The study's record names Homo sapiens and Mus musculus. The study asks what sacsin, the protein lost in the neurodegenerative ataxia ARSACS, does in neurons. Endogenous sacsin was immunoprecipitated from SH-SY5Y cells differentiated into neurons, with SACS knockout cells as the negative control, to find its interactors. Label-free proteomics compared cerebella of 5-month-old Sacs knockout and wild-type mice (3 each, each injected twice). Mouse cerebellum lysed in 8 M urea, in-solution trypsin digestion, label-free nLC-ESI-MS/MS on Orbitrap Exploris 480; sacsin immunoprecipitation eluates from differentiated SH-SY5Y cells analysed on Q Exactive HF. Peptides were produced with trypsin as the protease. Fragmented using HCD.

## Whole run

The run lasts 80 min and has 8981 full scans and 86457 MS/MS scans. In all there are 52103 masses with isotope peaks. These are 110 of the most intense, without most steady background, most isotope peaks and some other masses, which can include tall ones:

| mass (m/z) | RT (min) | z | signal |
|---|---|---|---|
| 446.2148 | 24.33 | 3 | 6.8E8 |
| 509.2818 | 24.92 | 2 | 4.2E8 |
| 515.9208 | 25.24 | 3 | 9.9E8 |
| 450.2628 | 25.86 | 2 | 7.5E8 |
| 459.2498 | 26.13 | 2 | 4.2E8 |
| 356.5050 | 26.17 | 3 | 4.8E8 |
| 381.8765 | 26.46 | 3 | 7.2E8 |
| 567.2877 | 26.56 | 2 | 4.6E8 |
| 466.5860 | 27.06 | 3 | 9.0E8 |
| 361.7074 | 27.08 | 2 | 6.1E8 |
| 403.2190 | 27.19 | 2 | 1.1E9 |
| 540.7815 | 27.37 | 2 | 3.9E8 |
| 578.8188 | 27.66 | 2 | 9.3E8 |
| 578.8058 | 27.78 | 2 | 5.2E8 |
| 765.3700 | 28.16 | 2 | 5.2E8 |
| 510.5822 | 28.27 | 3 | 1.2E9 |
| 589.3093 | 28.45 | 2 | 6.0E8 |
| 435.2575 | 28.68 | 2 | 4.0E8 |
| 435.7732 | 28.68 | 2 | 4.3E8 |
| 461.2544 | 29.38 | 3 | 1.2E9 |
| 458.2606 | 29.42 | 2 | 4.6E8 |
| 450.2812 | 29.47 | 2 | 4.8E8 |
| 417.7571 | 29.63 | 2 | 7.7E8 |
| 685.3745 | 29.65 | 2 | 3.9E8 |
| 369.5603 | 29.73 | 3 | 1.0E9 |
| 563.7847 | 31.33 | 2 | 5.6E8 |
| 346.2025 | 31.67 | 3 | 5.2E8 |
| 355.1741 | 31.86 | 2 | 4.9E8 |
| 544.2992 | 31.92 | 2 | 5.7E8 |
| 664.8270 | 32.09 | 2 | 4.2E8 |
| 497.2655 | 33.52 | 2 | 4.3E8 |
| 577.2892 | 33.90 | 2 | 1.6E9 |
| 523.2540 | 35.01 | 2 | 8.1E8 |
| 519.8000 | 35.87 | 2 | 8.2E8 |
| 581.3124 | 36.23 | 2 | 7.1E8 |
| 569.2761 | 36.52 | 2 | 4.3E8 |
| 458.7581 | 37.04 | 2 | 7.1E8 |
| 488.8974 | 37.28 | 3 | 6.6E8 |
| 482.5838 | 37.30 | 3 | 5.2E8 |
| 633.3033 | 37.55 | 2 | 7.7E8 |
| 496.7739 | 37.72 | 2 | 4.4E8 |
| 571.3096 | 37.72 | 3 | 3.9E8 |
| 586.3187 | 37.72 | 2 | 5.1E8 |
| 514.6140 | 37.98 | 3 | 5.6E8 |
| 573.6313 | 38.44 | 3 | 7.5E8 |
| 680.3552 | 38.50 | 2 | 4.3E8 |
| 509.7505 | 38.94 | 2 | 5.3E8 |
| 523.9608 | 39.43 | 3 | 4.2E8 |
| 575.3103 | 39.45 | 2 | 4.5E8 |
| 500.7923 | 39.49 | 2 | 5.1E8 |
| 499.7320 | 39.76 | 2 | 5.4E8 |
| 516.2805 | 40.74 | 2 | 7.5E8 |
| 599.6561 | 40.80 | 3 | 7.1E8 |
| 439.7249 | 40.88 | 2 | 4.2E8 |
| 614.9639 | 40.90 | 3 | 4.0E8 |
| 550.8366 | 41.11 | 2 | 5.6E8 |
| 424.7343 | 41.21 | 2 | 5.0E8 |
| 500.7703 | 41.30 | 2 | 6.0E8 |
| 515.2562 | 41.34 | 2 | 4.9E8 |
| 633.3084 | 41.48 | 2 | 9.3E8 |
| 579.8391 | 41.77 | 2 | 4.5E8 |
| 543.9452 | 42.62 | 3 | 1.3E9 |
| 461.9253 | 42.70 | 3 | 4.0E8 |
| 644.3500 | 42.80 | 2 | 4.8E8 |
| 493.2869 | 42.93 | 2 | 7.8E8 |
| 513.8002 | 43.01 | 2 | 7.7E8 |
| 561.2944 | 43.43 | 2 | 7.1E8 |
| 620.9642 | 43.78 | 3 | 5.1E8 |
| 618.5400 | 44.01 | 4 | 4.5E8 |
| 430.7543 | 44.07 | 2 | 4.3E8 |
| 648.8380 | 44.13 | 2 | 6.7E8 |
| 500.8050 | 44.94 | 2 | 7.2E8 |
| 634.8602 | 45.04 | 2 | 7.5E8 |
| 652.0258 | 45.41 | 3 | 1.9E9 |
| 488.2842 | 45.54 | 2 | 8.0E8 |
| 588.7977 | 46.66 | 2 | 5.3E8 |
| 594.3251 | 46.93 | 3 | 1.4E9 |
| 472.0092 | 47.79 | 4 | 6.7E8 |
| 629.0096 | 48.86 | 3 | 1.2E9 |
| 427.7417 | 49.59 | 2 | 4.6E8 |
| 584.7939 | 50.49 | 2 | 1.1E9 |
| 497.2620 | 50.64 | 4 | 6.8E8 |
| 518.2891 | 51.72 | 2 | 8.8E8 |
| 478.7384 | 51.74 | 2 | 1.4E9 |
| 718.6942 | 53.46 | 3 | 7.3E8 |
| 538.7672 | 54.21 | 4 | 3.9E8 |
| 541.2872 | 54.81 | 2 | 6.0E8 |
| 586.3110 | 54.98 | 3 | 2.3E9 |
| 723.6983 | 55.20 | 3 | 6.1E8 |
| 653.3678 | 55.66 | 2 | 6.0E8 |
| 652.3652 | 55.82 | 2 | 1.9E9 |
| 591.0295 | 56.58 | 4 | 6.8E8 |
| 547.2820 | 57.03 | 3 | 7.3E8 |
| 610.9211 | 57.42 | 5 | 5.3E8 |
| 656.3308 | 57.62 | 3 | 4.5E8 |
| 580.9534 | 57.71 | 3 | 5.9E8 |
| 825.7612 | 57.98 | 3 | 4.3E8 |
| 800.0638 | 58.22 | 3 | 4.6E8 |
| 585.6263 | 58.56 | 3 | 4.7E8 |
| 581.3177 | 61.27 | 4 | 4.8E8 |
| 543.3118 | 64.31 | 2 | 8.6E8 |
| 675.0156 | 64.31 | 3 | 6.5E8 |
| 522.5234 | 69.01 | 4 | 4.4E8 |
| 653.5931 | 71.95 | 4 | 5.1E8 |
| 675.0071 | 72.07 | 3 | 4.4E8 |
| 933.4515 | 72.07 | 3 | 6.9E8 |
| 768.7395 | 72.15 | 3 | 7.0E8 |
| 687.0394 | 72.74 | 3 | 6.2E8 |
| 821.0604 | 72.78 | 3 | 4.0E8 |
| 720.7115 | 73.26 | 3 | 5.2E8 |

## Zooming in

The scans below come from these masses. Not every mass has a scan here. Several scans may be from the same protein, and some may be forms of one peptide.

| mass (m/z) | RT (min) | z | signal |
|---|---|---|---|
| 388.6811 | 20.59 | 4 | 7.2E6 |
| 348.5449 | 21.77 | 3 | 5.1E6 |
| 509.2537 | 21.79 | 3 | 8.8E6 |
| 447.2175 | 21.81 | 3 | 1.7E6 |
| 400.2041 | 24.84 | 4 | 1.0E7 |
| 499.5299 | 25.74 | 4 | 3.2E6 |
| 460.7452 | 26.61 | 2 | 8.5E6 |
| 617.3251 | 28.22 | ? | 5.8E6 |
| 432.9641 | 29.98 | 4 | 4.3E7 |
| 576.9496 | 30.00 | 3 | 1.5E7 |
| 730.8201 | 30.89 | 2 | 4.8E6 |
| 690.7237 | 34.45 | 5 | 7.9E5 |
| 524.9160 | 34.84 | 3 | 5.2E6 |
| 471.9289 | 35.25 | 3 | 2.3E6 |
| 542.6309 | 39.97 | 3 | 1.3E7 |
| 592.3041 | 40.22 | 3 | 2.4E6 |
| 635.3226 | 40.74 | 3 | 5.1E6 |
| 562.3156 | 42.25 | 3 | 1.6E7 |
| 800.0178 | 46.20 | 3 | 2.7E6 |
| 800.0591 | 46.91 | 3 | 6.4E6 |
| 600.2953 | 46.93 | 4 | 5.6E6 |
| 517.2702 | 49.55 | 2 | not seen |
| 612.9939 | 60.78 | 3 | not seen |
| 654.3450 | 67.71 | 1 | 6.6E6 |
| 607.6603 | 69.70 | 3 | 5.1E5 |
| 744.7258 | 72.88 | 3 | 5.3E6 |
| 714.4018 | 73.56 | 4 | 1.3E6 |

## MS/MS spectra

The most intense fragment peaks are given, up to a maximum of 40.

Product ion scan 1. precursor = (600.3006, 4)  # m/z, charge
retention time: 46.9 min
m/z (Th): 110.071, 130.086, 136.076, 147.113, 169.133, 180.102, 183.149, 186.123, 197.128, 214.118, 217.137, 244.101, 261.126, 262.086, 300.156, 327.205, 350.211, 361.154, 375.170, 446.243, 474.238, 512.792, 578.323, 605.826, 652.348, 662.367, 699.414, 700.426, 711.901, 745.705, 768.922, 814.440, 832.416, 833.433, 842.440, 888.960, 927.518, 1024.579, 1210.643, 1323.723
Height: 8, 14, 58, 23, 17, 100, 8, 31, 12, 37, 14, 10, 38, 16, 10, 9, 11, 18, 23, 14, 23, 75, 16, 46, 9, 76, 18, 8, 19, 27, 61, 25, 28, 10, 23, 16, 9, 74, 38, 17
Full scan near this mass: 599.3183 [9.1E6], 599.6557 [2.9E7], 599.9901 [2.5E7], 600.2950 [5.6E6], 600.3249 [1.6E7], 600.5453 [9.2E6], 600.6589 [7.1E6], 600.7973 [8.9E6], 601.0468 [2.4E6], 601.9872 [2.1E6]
Top candidate: YGYTHLSTGDLLRAEVSSGSER
Estimated confidence: about even
Assignments:
imm. H: 110.071
imm. Y: 136.076
y12++: 652.348
y21+++: 745.705
y16++: 832.416
b16++: 888.960
Likely co-fragmented peptide: IM[Oxidation]NVIGEPIDERGPIK, charge 3, m/z 599.66; its peaks: y1+ 147.113, b2+ 261.126, b3+ 375.170, b4+ 474.238, y6+ 699.414, y7+ 814.440, y9+ 1024.579, y11+ 1210.643, y12+ 1323.723

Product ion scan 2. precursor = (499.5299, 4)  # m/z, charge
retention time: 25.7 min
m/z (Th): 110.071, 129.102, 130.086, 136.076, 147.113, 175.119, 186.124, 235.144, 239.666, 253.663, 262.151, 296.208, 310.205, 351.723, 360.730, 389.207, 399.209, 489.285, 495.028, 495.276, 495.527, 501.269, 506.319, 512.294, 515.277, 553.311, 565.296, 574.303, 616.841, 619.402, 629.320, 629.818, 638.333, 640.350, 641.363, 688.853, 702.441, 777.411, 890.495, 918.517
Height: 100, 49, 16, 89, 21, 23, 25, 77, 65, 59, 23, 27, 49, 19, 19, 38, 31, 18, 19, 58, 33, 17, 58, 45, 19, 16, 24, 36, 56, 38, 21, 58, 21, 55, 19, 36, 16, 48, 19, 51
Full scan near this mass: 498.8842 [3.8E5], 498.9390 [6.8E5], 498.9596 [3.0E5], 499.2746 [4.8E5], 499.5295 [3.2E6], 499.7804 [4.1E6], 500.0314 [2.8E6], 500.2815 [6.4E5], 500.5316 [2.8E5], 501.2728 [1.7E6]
Top candidate: HRLVLTQEQLHQLHSR
Estimated confidence: almost certain
Assignments:
imm. H: 110.071
y1+: 175.119
b4++: 253.663
y2+: 262.151
b5++: 310.205
b6-H2O++: 351.723
b6++: 360.730
y6++: 389.207
y3+: 399.209
b8++: 489.285
p-H2O++++: 495.028
b12+++: 495.276
y8-NH3++: 501.269
b4+: 506.319
y4+: 512.294
b9++: 553.311
y9-H2O++: 565.296
y9++: 574.303
b5+: 619.402
y10-H2O++: 629.320
y10-NH3++: 629.818
y10++: 638.333
y5+: 640.350
y11++: 688.853
b6-H2O+: 702.441
y6+: 777.411
y7+: 890.495

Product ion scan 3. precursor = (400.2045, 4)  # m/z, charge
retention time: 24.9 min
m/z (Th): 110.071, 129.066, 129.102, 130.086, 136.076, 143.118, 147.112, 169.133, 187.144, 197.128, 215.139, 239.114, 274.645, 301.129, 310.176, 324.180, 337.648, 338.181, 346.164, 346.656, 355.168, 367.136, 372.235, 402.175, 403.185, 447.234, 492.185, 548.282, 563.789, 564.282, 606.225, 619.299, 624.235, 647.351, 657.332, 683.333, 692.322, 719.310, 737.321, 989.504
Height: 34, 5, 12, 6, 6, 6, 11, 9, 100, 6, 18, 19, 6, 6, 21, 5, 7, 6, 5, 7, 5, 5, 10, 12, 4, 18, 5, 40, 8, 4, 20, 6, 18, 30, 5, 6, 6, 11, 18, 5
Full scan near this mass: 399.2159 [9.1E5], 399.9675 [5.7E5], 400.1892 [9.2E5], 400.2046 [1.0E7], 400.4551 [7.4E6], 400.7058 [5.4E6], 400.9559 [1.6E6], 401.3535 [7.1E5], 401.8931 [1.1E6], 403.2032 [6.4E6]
Top candidate: TLEQHDNIVTHYK
Estimated confidence: almost certain
Assignments:
imm. H: 110.071
y1-H2O+: 129.102
y1-NH3+: 130.086
imm. Y: 136.076
y1+: 147.112
a2+: 187.144
b2-H2O+: 197.128
b2+: 215.139
internal TH: 239.114
y4++: 274.645
internal HY: 301.129
y2+: 310.176
y5++: 324.180
internal VTH: 338.181
internal HDN: 367.136
internal THY: 402.175
y3+: 447.234
y4+: 548.282
y9++: 563.789
y10-NH3++: 619.299
y5+: 647.351
y11-H2O++: 683.333
y8+: 989.504

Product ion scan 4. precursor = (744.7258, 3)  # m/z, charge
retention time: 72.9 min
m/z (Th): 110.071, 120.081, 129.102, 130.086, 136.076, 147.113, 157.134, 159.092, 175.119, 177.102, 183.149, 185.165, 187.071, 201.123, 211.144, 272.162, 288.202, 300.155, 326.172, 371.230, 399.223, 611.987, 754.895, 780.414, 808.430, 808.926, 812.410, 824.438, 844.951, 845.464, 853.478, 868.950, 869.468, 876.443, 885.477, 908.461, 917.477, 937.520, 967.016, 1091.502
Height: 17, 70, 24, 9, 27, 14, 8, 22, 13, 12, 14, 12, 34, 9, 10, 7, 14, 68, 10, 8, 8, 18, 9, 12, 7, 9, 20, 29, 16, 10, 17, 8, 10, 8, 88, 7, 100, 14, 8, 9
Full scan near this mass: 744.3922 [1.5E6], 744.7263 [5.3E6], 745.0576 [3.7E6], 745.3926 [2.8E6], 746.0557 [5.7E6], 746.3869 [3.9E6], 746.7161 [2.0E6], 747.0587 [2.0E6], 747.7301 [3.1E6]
Top candidate: GELVPLDTVLDM[Oxidation]LRDAM[Oxidation]LAK
Estimated confidence: highly likely
Assignments:
y1-H2O+: 129.102
y1-NH3+: 130.086
y1+: 147.113
b2+: 187.071
y2-NH3+: 201.123
a3+: 272.162
b3+: 300.155
internal PLD: 326.172
a4+: 371.230
b4+: 399.223
y13++: 754.895
y14-CH4SO++: 780.414
y14++: 812.410
y15++: 868.950
y16-CH4SO++: 885.477
y16++: 917.477
y17++: 967.016

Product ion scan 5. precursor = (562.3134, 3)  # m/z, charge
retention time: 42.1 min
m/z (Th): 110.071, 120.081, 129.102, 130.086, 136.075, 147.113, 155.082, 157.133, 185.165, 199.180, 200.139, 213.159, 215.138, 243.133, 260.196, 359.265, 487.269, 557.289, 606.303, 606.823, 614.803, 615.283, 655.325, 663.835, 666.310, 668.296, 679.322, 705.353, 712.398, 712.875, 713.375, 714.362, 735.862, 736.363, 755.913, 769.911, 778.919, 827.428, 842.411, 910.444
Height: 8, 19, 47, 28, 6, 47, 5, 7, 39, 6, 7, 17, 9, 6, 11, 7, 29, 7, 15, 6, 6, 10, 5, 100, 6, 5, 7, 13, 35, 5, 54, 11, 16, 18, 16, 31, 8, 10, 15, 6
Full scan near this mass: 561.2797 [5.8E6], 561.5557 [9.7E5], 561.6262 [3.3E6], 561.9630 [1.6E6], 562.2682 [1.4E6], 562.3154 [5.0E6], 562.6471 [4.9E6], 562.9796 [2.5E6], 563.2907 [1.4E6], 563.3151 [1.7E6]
Top candidate: RVVIEDDRIDDVLK
Estimated confidence: highly likely
Assignments:
b2-NH3++: 120.081
y1-H2O+: 129.102
y1-NH3+: 130.086
y1+: 147.113
internal VI-CO: 185.165
internal VI: 213.159
internal IE-CO: 215.138
internal IE: 243.133
y2+: 260.196
y3+: 359.265
y8++: 487.269
b11-NH3++: 655.325
b11++: 663.835
b6+: 712.398
b12++: 713.375
y13-H2O++: 755.913
b13++: 769.911
b7+: 827.428

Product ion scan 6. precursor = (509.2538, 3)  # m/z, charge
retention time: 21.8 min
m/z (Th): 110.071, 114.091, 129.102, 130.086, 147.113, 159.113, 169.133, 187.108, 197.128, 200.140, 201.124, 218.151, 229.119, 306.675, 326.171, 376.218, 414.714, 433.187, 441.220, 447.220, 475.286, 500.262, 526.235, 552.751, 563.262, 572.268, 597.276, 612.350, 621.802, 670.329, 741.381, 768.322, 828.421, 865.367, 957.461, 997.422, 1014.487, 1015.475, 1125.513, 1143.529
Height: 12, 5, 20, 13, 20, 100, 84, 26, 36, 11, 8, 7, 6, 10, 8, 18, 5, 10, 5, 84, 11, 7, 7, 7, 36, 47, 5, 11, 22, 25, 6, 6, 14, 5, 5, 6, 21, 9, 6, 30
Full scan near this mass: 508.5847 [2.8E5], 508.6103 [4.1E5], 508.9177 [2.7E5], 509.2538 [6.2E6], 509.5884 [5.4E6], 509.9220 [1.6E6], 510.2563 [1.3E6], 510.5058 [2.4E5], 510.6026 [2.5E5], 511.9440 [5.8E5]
Top candidate: SVPVEGESEHVSAAK
Estimated confidence: almost certain
Assignments:
imm. H: 110.071
y1-H2O+: 129.102
y1-NH3+: 130.086
y1+: 147.113
a2+: 159.113
internal VP-CO: 169.133
b2+: 187.108
internal VP: 197.128
y2-H2O+: 200.140
y2-NH3+: 201.124
y2+: 218.151
internal VE: 229.119
y6++: 306.675
internal PVE: 326.171
y4+: 376.218
y8++: 414.714
y13+++: 447.220
y5+: 475.286
b10++: 526.235
y11-H2O++: 563.262
y11++: 572.268
y6+: 612.350
y12++: 621.802
y13++: 670.329
y7+: 741.381
y8+: 828.421
y9+: 957.461
y10+: 1014.487
y11-H2O+: 1125.513
y11+: 1143.529

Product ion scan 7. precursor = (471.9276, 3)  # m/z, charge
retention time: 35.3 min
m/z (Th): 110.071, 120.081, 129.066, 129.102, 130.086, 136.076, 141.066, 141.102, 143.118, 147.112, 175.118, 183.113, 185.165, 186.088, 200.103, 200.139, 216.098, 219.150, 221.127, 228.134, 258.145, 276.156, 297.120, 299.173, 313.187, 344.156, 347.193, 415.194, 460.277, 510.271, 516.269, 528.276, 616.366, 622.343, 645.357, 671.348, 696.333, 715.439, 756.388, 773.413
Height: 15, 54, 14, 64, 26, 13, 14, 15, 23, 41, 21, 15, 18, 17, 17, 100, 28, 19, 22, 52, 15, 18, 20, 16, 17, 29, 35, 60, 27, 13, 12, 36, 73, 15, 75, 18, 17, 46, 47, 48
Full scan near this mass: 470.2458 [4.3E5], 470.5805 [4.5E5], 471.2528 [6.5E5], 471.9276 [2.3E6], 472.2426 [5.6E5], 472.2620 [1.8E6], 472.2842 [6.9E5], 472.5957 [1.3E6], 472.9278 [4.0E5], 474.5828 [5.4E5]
Top candidate: SQQALLQGQLAEK
Estimated confidence: almost certain
Assignments:
y1-H2O+: 129.102
y1-NH3+: 130.086
y1+: 147.112
internal QG: 186.088
internal QA: 200.103
b2+: 216.098
y2-H2O+: 258.145
y2+: 276.156
internal LQG: 299.173
internal QAL: 313.187
b3+: 344.156
y3+: 347.193
b4+: 415.194
y4+: 460.277
b5-H2O+: 510.271
b5+: 528.276
y6+: 645.357
y7-NH3+: 756.388
y7+: 773.413

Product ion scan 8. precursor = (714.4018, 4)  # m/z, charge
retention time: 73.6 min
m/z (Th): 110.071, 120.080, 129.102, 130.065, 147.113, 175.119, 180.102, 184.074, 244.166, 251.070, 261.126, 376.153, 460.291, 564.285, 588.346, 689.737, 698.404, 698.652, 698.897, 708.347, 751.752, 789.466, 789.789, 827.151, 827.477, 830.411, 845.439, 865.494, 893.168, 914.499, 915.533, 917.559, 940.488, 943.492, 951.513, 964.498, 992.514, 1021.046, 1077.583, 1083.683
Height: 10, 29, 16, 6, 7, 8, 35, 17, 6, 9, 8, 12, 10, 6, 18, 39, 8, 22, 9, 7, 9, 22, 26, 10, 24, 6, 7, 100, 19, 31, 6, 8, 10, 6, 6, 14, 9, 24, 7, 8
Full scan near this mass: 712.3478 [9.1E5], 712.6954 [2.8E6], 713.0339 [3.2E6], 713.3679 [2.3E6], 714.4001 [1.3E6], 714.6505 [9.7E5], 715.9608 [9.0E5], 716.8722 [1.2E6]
Top candidate: LM[Oxidation]DLLADSREIIRNDGVLLLQALTR
Estimated confidence: almost certain
Assignments:
y1+: 175.119
b2+: 261.126
b3+: 376.153
y4+: 460.291
y5+: 588.346
y18+++: 689.737
p-CH4SO++++: 698.404
p-CH4SO++++ isotope: 698.652
p-CH4SO++++ 2nd isotope: 698.897
y20+++: 751.752
y21+++: 789.466
y22+++: 827.151
y23+++: 865.494
y24+++: 914.499
b17++: 964.498
b18++: 1021.046
b19++: 1077.583
y10+: 1083.683

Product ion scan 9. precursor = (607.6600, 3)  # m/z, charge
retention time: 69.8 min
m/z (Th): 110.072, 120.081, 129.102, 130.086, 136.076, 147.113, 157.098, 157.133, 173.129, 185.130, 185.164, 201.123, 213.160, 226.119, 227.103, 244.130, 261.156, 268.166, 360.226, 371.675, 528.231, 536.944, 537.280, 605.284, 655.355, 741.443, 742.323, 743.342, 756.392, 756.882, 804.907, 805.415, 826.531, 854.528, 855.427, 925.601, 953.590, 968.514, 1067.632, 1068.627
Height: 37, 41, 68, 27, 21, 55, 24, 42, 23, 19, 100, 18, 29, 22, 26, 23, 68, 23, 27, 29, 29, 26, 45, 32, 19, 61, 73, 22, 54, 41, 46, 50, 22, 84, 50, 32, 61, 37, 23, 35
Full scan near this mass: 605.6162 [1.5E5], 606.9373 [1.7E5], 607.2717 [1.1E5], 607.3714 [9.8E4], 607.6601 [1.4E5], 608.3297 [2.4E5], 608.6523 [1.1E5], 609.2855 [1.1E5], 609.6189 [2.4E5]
Top candidate: VLPSDLDLLLHMNNAR
Estimated confidence: highly likely
Assignments:
imm. H: 110.072
a2+: 185.164
b2+: 213.160
y6++: 371.675
internal PSDLD: 528.231
y14+++: 536.944
y14+++ isotope: 537.280
y5+: 605.284
y11++: 655.355
y13++: 756.392
y14++: 804.907
y14++ isotope: 805.415
y7+: 855.427
y8+: 968.514

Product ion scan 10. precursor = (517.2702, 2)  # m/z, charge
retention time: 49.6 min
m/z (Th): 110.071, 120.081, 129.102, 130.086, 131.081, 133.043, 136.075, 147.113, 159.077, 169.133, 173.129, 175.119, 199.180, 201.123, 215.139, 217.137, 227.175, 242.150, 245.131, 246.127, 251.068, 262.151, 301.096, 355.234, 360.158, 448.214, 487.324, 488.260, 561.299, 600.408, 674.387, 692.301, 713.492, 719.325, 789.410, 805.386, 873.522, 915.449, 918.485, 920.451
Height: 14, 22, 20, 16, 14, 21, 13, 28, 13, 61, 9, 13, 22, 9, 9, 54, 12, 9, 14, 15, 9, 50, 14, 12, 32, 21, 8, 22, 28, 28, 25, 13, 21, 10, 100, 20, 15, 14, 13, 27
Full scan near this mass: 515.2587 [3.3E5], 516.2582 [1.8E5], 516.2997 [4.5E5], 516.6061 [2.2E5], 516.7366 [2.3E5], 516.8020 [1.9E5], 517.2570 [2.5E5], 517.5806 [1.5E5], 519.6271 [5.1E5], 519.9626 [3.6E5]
Top candidate: LMDLLADSR
Estimated confidence: almost certain
Assignments:
y1+: 175.119
internal LL-CO: 199.180
a2+: 217.137
internal LL: 227.175
b2+: 245.131
y2+: 262.151
b3+: 360.158
y4+: 448.214
y5+: 561.299
y6+: 674.387
y7+: 789.410
y8+: 920.451

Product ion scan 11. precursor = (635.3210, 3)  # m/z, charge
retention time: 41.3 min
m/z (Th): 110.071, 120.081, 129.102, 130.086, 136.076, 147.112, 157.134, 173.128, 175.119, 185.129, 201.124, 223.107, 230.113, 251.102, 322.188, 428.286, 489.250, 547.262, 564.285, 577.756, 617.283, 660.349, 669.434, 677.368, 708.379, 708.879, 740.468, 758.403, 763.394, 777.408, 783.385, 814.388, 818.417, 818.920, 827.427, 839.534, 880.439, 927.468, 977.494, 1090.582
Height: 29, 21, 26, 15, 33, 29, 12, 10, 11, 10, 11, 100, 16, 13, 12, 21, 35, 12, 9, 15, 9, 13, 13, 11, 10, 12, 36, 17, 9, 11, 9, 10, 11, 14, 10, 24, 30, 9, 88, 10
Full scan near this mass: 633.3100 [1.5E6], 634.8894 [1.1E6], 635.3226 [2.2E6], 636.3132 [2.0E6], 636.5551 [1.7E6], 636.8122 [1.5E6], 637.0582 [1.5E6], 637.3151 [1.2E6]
Top candidate: SYQNLAHLPPSYESAVK
Estimated confidence: highly likely
Assignments:
imm. H: 110.071
y1-H2O+: 129.102
y1-NH3+: 130.086
imm. Y: 136.076
y1+: 147.112
internal LA-CO: 157.134
internal LA: 185.129
a2+: 223.107
b2+: 251.102
internal LAH: 322.188
y9++: 489.250
y14++: 763.394
y7+: 783.385
b7+: 814.388
y15-H2O++: 818.417
y15-NH3++: 818.920
y15++: 827.427
y8+: 880.439
b8+: 927.468
y9+: 977.494
y10+: 1090.582

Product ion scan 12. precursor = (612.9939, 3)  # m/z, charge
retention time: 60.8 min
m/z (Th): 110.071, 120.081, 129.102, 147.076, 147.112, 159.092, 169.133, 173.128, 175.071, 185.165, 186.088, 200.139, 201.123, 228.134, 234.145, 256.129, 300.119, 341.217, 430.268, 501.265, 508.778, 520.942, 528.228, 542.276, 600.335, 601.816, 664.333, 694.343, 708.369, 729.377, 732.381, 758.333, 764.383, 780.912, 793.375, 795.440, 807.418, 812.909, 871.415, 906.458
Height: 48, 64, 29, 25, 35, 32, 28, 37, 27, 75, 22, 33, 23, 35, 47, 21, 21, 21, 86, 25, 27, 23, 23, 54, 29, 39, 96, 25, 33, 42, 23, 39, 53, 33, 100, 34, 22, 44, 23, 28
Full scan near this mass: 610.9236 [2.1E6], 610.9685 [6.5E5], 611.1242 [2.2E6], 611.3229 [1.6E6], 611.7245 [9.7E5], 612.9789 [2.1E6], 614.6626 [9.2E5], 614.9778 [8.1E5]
Against scan 9, the neutral mass is about 16.00 Da heavier. Moved by the same mass, divided by the ion's charge: scan 9's y7+ to 871.415, y13++ to 764.383, y14++ to 812.909, y14+++ to 542.276.
Top candidate: VLPSDLDLLLHM[Oxidation]NNAR
Estimated confidence: highly likely
Assignments:
imm. H: 110.071
a2+: 185.165
y14+++: 542.276
y6-CH4SO+: 694.343
y13-CH4SO++: 732.381
y6+: 758.333
y13++: 764.383
y14-CH4SO++: 780.912
y7-CH4SO+: 807.418
y14++: 812.909
y7+: 871.415

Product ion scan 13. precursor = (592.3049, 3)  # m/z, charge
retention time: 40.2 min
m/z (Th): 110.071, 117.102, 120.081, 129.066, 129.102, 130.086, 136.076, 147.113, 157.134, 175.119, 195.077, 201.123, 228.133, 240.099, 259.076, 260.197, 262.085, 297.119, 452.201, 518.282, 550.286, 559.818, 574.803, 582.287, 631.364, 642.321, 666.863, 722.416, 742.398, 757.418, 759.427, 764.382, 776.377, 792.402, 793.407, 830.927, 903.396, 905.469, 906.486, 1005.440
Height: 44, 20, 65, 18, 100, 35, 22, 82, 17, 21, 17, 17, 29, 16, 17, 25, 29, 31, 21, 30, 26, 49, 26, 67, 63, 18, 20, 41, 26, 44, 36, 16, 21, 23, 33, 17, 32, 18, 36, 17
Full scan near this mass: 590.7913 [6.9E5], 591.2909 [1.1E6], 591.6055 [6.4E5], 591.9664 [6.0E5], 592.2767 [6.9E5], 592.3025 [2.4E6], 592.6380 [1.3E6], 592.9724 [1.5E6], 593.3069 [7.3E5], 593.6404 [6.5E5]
Top candidate: NM[Oxidation]IREQDLQLEELK
Estimated confidence: almost certain
Assignments:
y1-H2O+: 129.102
y1-NH3+: 130.086
y1+: 147.113
y2+: 260.197
b2+: 262.085
b7++: 452.201
y4+: 518.282
y5+: 631.364
y6-NH3+: 742.398
y12++: 757.418
y6+: 759.427
y13++: 830.927
b7+: 903.396

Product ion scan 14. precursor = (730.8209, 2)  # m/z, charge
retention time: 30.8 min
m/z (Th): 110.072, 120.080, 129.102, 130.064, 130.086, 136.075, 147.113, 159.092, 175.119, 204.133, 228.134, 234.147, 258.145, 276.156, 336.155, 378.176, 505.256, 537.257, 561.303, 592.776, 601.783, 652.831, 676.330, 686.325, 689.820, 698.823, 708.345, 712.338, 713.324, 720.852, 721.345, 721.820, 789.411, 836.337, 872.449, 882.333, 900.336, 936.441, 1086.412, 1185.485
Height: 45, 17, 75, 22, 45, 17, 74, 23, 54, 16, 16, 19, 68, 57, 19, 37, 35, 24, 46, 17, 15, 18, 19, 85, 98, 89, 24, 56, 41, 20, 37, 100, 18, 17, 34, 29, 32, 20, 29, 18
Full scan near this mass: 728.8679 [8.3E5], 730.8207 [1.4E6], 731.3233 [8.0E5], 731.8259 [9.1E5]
Top candidate: EEEHM[Oxidation]IDWVEK
Estimated confidence: almost certain
Assignments:
imm. H: 110.072
y1-H2O+: 129.102
y1-NH3+: 130.086
y1+: 147.113
imm. W: 159.092
y2-H2O+: 258.145
y2+: 276.156
y8-CH4SO++: 505.256
y8++: 537.257
y4+: 561.303
y9-H2O++: 592.776
y9++: 601.783
y5+: 676.330
p-CH4SO++: 698.823
p-H2O++: 721.820
y6+: 789.411
b7-CH4SO+: 836.337
y7-CH4SO+: 872.449
b7-H2O+: 882.333
b7+: 900.336
y7+: 936.441
b8+: 1086.412
b9+: 1185.485

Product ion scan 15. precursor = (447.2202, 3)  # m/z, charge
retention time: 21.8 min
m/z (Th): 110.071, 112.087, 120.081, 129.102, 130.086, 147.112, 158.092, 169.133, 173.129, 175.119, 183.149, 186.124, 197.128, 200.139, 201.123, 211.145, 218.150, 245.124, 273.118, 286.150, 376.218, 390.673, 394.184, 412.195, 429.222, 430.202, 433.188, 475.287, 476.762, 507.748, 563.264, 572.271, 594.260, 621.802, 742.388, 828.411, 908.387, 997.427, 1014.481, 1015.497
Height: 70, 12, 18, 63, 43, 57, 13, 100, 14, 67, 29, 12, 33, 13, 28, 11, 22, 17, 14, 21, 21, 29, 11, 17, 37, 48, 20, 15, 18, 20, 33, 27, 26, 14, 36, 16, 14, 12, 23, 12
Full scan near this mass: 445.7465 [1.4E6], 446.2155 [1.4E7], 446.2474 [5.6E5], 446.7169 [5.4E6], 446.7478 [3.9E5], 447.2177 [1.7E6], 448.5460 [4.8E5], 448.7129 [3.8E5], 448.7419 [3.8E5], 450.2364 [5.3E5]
Compared with scan 6, this peptide measures about 186.10 Da lighter. The peaks in common include scan 6's y1+, y2+, y4+, y5+, y8+, y10+, y11++ and y12++. Moved by the same mass, divided by the ion's charge: scan 6's b10++ to 433.188 (b8++ here).
Top candidate: PVEGESEHVSAAK
Estimated confidence: almost certain
Assignments:
imm. H: 110.071
y1-H2O+: 129.102
y1-NH3+: 130.086
y1+: 147.112
a2+: 169.133
b2+: 197.128
y2-H2O+: 200.139
y2-NH3+: 201.123
y2+: 218.150
y4+: 376.218
b8++: 433.188
y5+: 475.287
y10++: 507.748
y11-H2O++: 563.264
y11++: 572.271
y12++: 621.802
y8+: 828.411
y10+: 1014.481

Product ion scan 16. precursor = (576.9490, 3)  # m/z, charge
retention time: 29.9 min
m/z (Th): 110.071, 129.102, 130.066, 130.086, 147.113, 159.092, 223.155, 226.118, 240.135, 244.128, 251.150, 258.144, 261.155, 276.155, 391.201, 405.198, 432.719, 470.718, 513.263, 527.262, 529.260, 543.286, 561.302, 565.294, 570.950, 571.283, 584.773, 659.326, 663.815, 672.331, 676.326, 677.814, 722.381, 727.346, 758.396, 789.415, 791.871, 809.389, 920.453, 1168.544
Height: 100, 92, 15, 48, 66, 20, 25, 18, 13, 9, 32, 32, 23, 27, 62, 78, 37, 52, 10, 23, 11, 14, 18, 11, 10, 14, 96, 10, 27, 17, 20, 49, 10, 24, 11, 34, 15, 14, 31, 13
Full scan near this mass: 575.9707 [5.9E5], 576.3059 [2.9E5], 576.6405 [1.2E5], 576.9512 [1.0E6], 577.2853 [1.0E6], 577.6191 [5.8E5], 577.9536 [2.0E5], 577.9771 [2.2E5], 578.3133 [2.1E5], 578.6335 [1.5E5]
Relative to scan 14, the neutral mass is about 268.20 Da heavier. Shared peaks include that scan's y1+, y2+, y4+, y5+ and y6+. Shifted by that mass: that scan's b7+ to 1168.544 (b9+ here).
Top candidate: RKEEEHMIDWVEK
Estimated confidence: almost certain
Assignments:
imm. H: 110.071
y1-H2O+: 129.102
y2-NH3++: 130.066
y1-NH3+: 130.086
y1+: 147.113
imm. W: 159.092
y2-H2O+: 258.144
y2+: 276.155
b6++: 405.198
b7++: 470.718
b8++: 527.262
y8++: 529.260
b4+: 543.286
y4+: 561.302
p-H2O+++: 570.950
p-H2O+++ isotope: 571.283
b9++: 584.773
b5+: 672.331
y5+: 676.326
b10++: 677.814
b11++: 727.346
y6+: 789.415
b12++: 791.871
b6+: 809.389
y7+: 920.453
b9+: 1168.544

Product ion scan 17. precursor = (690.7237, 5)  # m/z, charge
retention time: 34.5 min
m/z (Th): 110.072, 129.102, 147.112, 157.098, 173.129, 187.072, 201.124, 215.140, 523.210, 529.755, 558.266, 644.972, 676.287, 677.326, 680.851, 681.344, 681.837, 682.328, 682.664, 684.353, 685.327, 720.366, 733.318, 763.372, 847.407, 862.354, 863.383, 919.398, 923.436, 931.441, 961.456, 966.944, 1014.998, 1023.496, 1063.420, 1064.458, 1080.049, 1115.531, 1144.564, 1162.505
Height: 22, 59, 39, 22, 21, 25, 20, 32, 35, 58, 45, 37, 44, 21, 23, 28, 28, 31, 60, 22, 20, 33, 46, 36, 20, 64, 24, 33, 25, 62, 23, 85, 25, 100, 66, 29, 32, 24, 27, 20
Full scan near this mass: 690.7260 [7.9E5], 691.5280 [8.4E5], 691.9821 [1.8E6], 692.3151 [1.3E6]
Top candidate: SREESSGEGSGVEILANRPYTDGPGGNGQYTHK
Estimated confidence: highly likely
Assignments:
imm. H: 110.072
y1-H2O+: 129.102
y1+: 147.112
internal GV: 157.098
internal GE: 187.072
b11-H2O++: 523.210
y10++: 529.755
y11++: 558.266
y18+++: 644.972
b6+: 676.287
y19+++: 682.664
y20+++: 720.366
b7+: 733.318
y21+++: 763.372
y7+: 847.407
b8+: 862.354
y17++: 931.441
y9+: 961.456
y18++: 966.944
y19-NH3++: 1014.998
y19++: 1023.496
b11+: 1063.420
y20++: 1080.049
y11+: 1115.531
y21++: 1144.564
b12+: 1162.505

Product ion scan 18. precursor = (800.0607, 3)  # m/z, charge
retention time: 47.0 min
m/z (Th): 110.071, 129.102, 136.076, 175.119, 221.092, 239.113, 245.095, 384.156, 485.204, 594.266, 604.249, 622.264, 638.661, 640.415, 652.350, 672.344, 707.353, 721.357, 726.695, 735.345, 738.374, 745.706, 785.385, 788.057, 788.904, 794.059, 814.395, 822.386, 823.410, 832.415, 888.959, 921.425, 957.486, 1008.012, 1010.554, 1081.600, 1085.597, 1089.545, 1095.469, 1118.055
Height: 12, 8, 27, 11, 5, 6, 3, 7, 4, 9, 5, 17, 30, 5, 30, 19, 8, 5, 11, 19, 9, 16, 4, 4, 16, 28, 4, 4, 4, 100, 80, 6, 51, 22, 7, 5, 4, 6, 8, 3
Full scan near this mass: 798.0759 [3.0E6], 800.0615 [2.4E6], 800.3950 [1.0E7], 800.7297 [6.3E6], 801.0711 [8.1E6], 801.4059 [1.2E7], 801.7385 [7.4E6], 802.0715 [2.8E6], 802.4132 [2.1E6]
Top candidate: YGYTHLSTGDLLRAEVSSGSER
Estimated confidence: almost certain
Assignments:
imm. H: 110.071
imm. Y: 136.076
y1+: 175.119
b2+: 221.092
internal TH: 239.113
b3+: 384.156
b4+: 485.204
a5+: 594.266
b5-H2O+: 604.249
b5+: 622.264
y12++: 652.350
y19+++: 672.344
a6+: 707.353
y7+: 721.357
y20+++: 726.695
b6+: 735.345
y14++: 738.374
y21+++: 745.706
y15++: 788.904
p-H2O+++: 794.059
b7+: 822.386
y16-H2O++: 823.410
y16++: 832.415
b16++: 888.959
y9+: 921.425
y18++: 957.486
y19++: 1008.012
y20++: 1089.545
b10+: 1095.469
y21++: 1118.055

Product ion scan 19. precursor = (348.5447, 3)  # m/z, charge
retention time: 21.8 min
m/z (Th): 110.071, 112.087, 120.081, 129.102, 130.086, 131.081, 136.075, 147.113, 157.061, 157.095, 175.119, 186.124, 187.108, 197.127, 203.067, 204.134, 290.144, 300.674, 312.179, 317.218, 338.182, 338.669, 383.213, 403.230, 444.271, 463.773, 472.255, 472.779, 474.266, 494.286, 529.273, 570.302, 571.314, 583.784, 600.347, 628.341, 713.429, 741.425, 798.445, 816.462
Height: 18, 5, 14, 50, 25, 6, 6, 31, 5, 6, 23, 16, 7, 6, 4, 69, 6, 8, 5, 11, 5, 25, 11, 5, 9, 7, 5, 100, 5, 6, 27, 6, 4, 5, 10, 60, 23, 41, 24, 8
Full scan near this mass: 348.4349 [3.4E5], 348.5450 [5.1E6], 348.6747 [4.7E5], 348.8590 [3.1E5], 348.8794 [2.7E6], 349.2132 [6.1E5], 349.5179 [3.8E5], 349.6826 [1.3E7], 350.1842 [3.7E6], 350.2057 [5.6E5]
Top candidate: VGSRVEVIGK
Estimated confidence: almost certain
Assignments:
imm. R-NH3: 112.087
a2+: 129.102
y1-NH3+: 130.086
y1+: 147.113
b2+: 157.095
y2-H2O+: 186.124
y2-NH3+: 187.108
y2+: 204.134
y3+: 317.218
y8++: 444.271
y9-H2O++: 463.773
internal SRVE: 472.255
y9++: 472.779
a6+: 600.347
b6+: 628.341

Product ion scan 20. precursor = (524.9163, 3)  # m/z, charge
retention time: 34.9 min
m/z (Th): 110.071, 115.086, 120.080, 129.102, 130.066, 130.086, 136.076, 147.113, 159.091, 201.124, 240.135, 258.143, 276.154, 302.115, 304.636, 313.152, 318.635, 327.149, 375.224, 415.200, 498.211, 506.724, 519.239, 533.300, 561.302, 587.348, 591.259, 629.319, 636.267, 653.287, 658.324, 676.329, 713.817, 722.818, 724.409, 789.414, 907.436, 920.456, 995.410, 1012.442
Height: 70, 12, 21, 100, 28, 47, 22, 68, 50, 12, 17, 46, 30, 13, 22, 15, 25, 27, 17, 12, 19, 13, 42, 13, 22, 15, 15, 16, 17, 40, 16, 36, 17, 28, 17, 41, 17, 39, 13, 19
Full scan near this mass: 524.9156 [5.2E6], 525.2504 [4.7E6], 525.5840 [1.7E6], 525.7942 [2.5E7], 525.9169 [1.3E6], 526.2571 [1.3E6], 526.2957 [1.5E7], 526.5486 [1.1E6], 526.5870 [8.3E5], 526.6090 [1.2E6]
Relative to scan 16, the neutral mass is about 156.10 Da lighter. Recurring here: that scan's y1+, y2+, y4+, y5+, y6+ and y7+. Moved by the same mass, divided by the ion's charge: that scan's b6+ to 653.287 (b5+ here), b6++ to 327.149 (b5++ here), b9+ to 1012.442 (b8+ here), b9++ to 506.724 (b8++ here), b12++ to 713.817 (b11++ here).
Top candidate: KEEEHMIDWVEK
Estimated confidence: almost certain
Assignments:
imm. H: 110.071
y1-H2O+: 129.102
y2-NH3++: 130.066
y1-NH3+: 130.086
y1+: 147.113
imm. W: 159.091
b2-H2O+: 240.135
b2+: 258.143
y2+: 276.154
internal DW: 302.115
b5-NH3++: 318.635
b5++: 327.149
y3+: 375.224
internal IDW: 415.200
b4-H2O+: 498.211
b8++: 506.724
p-NH3+++: 519.239
y4+: 561.302
b5-NH3+: 636.267
b5+: 653.287
y5-H2O+: 658.324
y5+: 676.329
b11++: 713.817
y11++: 722.818
y6+: 789.414
y7+: 920.456
b8-NH3+: 995.410
b8+: 1012.442

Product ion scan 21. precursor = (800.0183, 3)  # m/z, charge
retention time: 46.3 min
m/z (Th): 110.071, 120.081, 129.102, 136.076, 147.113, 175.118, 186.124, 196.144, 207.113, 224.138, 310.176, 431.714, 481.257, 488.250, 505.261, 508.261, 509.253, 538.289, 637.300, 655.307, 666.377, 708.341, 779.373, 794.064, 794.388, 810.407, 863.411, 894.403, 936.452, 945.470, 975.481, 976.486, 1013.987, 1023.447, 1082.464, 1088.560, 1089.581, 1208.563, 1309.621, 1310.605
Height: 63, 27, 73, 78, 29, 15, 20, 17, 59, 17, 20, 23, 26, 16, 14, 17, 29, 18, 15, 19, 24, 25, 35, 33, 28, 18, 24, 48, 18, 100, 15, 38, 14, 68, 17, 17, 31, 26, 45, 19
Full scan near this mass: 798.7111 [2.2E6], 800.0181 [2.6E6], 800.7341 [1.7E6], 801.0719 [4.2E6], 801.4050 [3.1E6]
Top candidate: AYDATTHFETTC[Trioxidation]DDIKDIYK
Estimated confidence: less likely
Assignments:
imm. H: 110.071
imm. F: 120.081
y1-H2O+: 129.102
imm. Y: 136.076
y1+: 147.113
a2+: 207.113
y2+: 310.176
y8++: 505.261
y4+: 538.289
y5+: 666.377
y18++: 1082.464

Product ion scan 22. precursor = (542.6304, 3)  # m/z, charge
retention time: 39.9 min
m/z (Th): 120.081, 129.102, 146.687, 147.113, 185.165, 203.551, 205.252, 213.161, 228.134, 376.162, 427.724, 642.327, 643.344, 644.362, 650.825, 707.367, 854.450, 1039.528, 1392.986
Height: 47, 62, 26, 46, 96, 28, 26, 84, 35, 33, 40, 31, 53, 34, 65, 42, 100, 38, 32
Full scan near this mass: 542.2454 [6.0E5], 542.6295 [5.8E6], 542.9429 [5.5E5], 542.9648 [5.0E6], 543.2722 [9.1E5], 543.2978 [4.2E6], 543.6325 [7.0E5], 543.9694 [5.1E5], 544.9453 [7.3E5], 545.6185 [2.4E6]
Top candidate: VLINFNAPNPQDRK
Estimated confidence: highly likely
Assignments:
imm. F: 120.081
y1-H2O+: 129.102
y1+: 147.113
a2+: 185.165
b2+: 213.161
internal IN: 228.134
internal NFN: 376.162
y7++: 427.724
y11++: 650.825
y12++: 707.367
y7+: 854.450
y9+: 1039.528

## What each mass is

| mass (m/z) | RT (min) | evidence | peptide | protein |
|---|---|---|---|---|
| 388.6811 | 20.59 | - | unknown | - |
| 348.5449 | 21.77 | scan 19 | VGSRVEVIGK | Dctn1 |
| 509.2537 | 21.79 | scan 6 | SVPVEGESEHVSAAK | Uso1 |
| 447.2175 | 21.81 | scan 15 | PVEGESEHVSAAK | Uso1 |
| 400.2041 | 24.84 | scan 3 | TLEQHDNIVTHYK | Uso1 |
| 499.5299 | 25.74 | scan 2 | HRLVLTQEQLHQLHSR | Dctn1 |
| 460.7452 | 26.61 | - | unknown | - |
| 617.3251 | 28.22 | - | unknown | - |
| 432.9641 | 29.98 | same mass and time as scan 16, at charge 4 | RKEEEHMIDWVEK | Atp5pb |
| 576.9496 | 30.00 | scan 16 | RKEEEHMIDWVEK | Atp5pb |
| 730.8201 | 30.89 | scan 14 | EEEHM[Oxidation]IDWVEK | Atp5pb |
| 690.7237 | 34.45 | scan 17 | SREESSGEGSGVEILANRPYTDGPGGNGQYTHK | Pitpnm1 |
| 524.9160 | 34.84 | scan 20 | KEEEHMIDWVEK | Atp5pb |
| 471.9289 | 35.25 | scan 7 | SQQALLQGQLAEK | Uso1 |
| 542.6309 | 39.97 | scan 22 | VLINFNAPNPQDRK | Iqsec1 |
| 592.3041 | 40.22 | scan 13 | NM[Oxidation]IREQDLQLEELK | Uso1 |
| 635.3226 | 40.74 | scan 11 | SYQNLAHLPPSYESAVK | Shisa6 |
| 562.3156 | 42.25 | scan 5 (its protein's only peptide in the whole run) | RVVIEDDRIDDVLK | Camk2n1 (or a close relative) (rests on one peptide) |
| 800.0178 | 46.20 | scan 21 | AYDATTHFETTC[Trioxidation]DDIKDIYK (only a guess) | Gdi2, if the peptide is right |
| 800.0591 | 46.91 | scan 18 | YGYTHLSTGDLLRAEVSSGSER | Ak1 |
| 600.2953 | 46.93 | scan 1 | YGYTHLSTGDLLRAEVSSGSER (uncertain) | Ak1, if the peptide is right |
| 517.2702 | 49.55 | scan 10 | LMDLLADSR | Uso1 |
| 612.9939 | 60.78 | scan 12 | VLPSDLDLLLHM[Oxidation]NNAR | Them6 |
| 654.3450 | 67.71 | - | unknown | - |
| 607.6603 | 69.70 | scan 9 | VLPSDLDLLLHMNNAR | Them6 |
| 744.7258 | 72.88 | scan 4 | GELVPLDTVLDM[Oxidation]LRDAM[Oxidation]LAK | Ak1 |
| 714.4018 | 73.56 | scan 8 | LM[Oxidation]DLLADSREIIRNDGVLLLQALTR | Uso1 |

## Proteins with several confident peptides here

- Scans 2 and 19: 2 peptides of Dynactin subunit 1 (Dctn1, O08788). These scans cover residues 29-38 and 1263-1278 of its 1281 residues.
- Scans 3, 6, 7, 8, 10, 13 and 15: 7 peptides of General vesicular transport factor p115 (Uso1, Q9Z1Z0). These scans cover residues 171-195, 644-670, 744-756 and 828-842 of its 959 residues.
- Scans 4 and 18: 2 peptides of Adenylate kinase isoenzyme 1 (Ak1, Q9R0Y5). These scans cover residues 32-53 and 64-83 of its 194 residues. Scan 1 may belong here too.
- Scans 14, 16 and 20: 3 peptides of ATP synthase peripheral stalk subunit b, mitochondrial (Atp5pb, Q9CQQ7). These scans cover residues 209-221 of its 256 residues.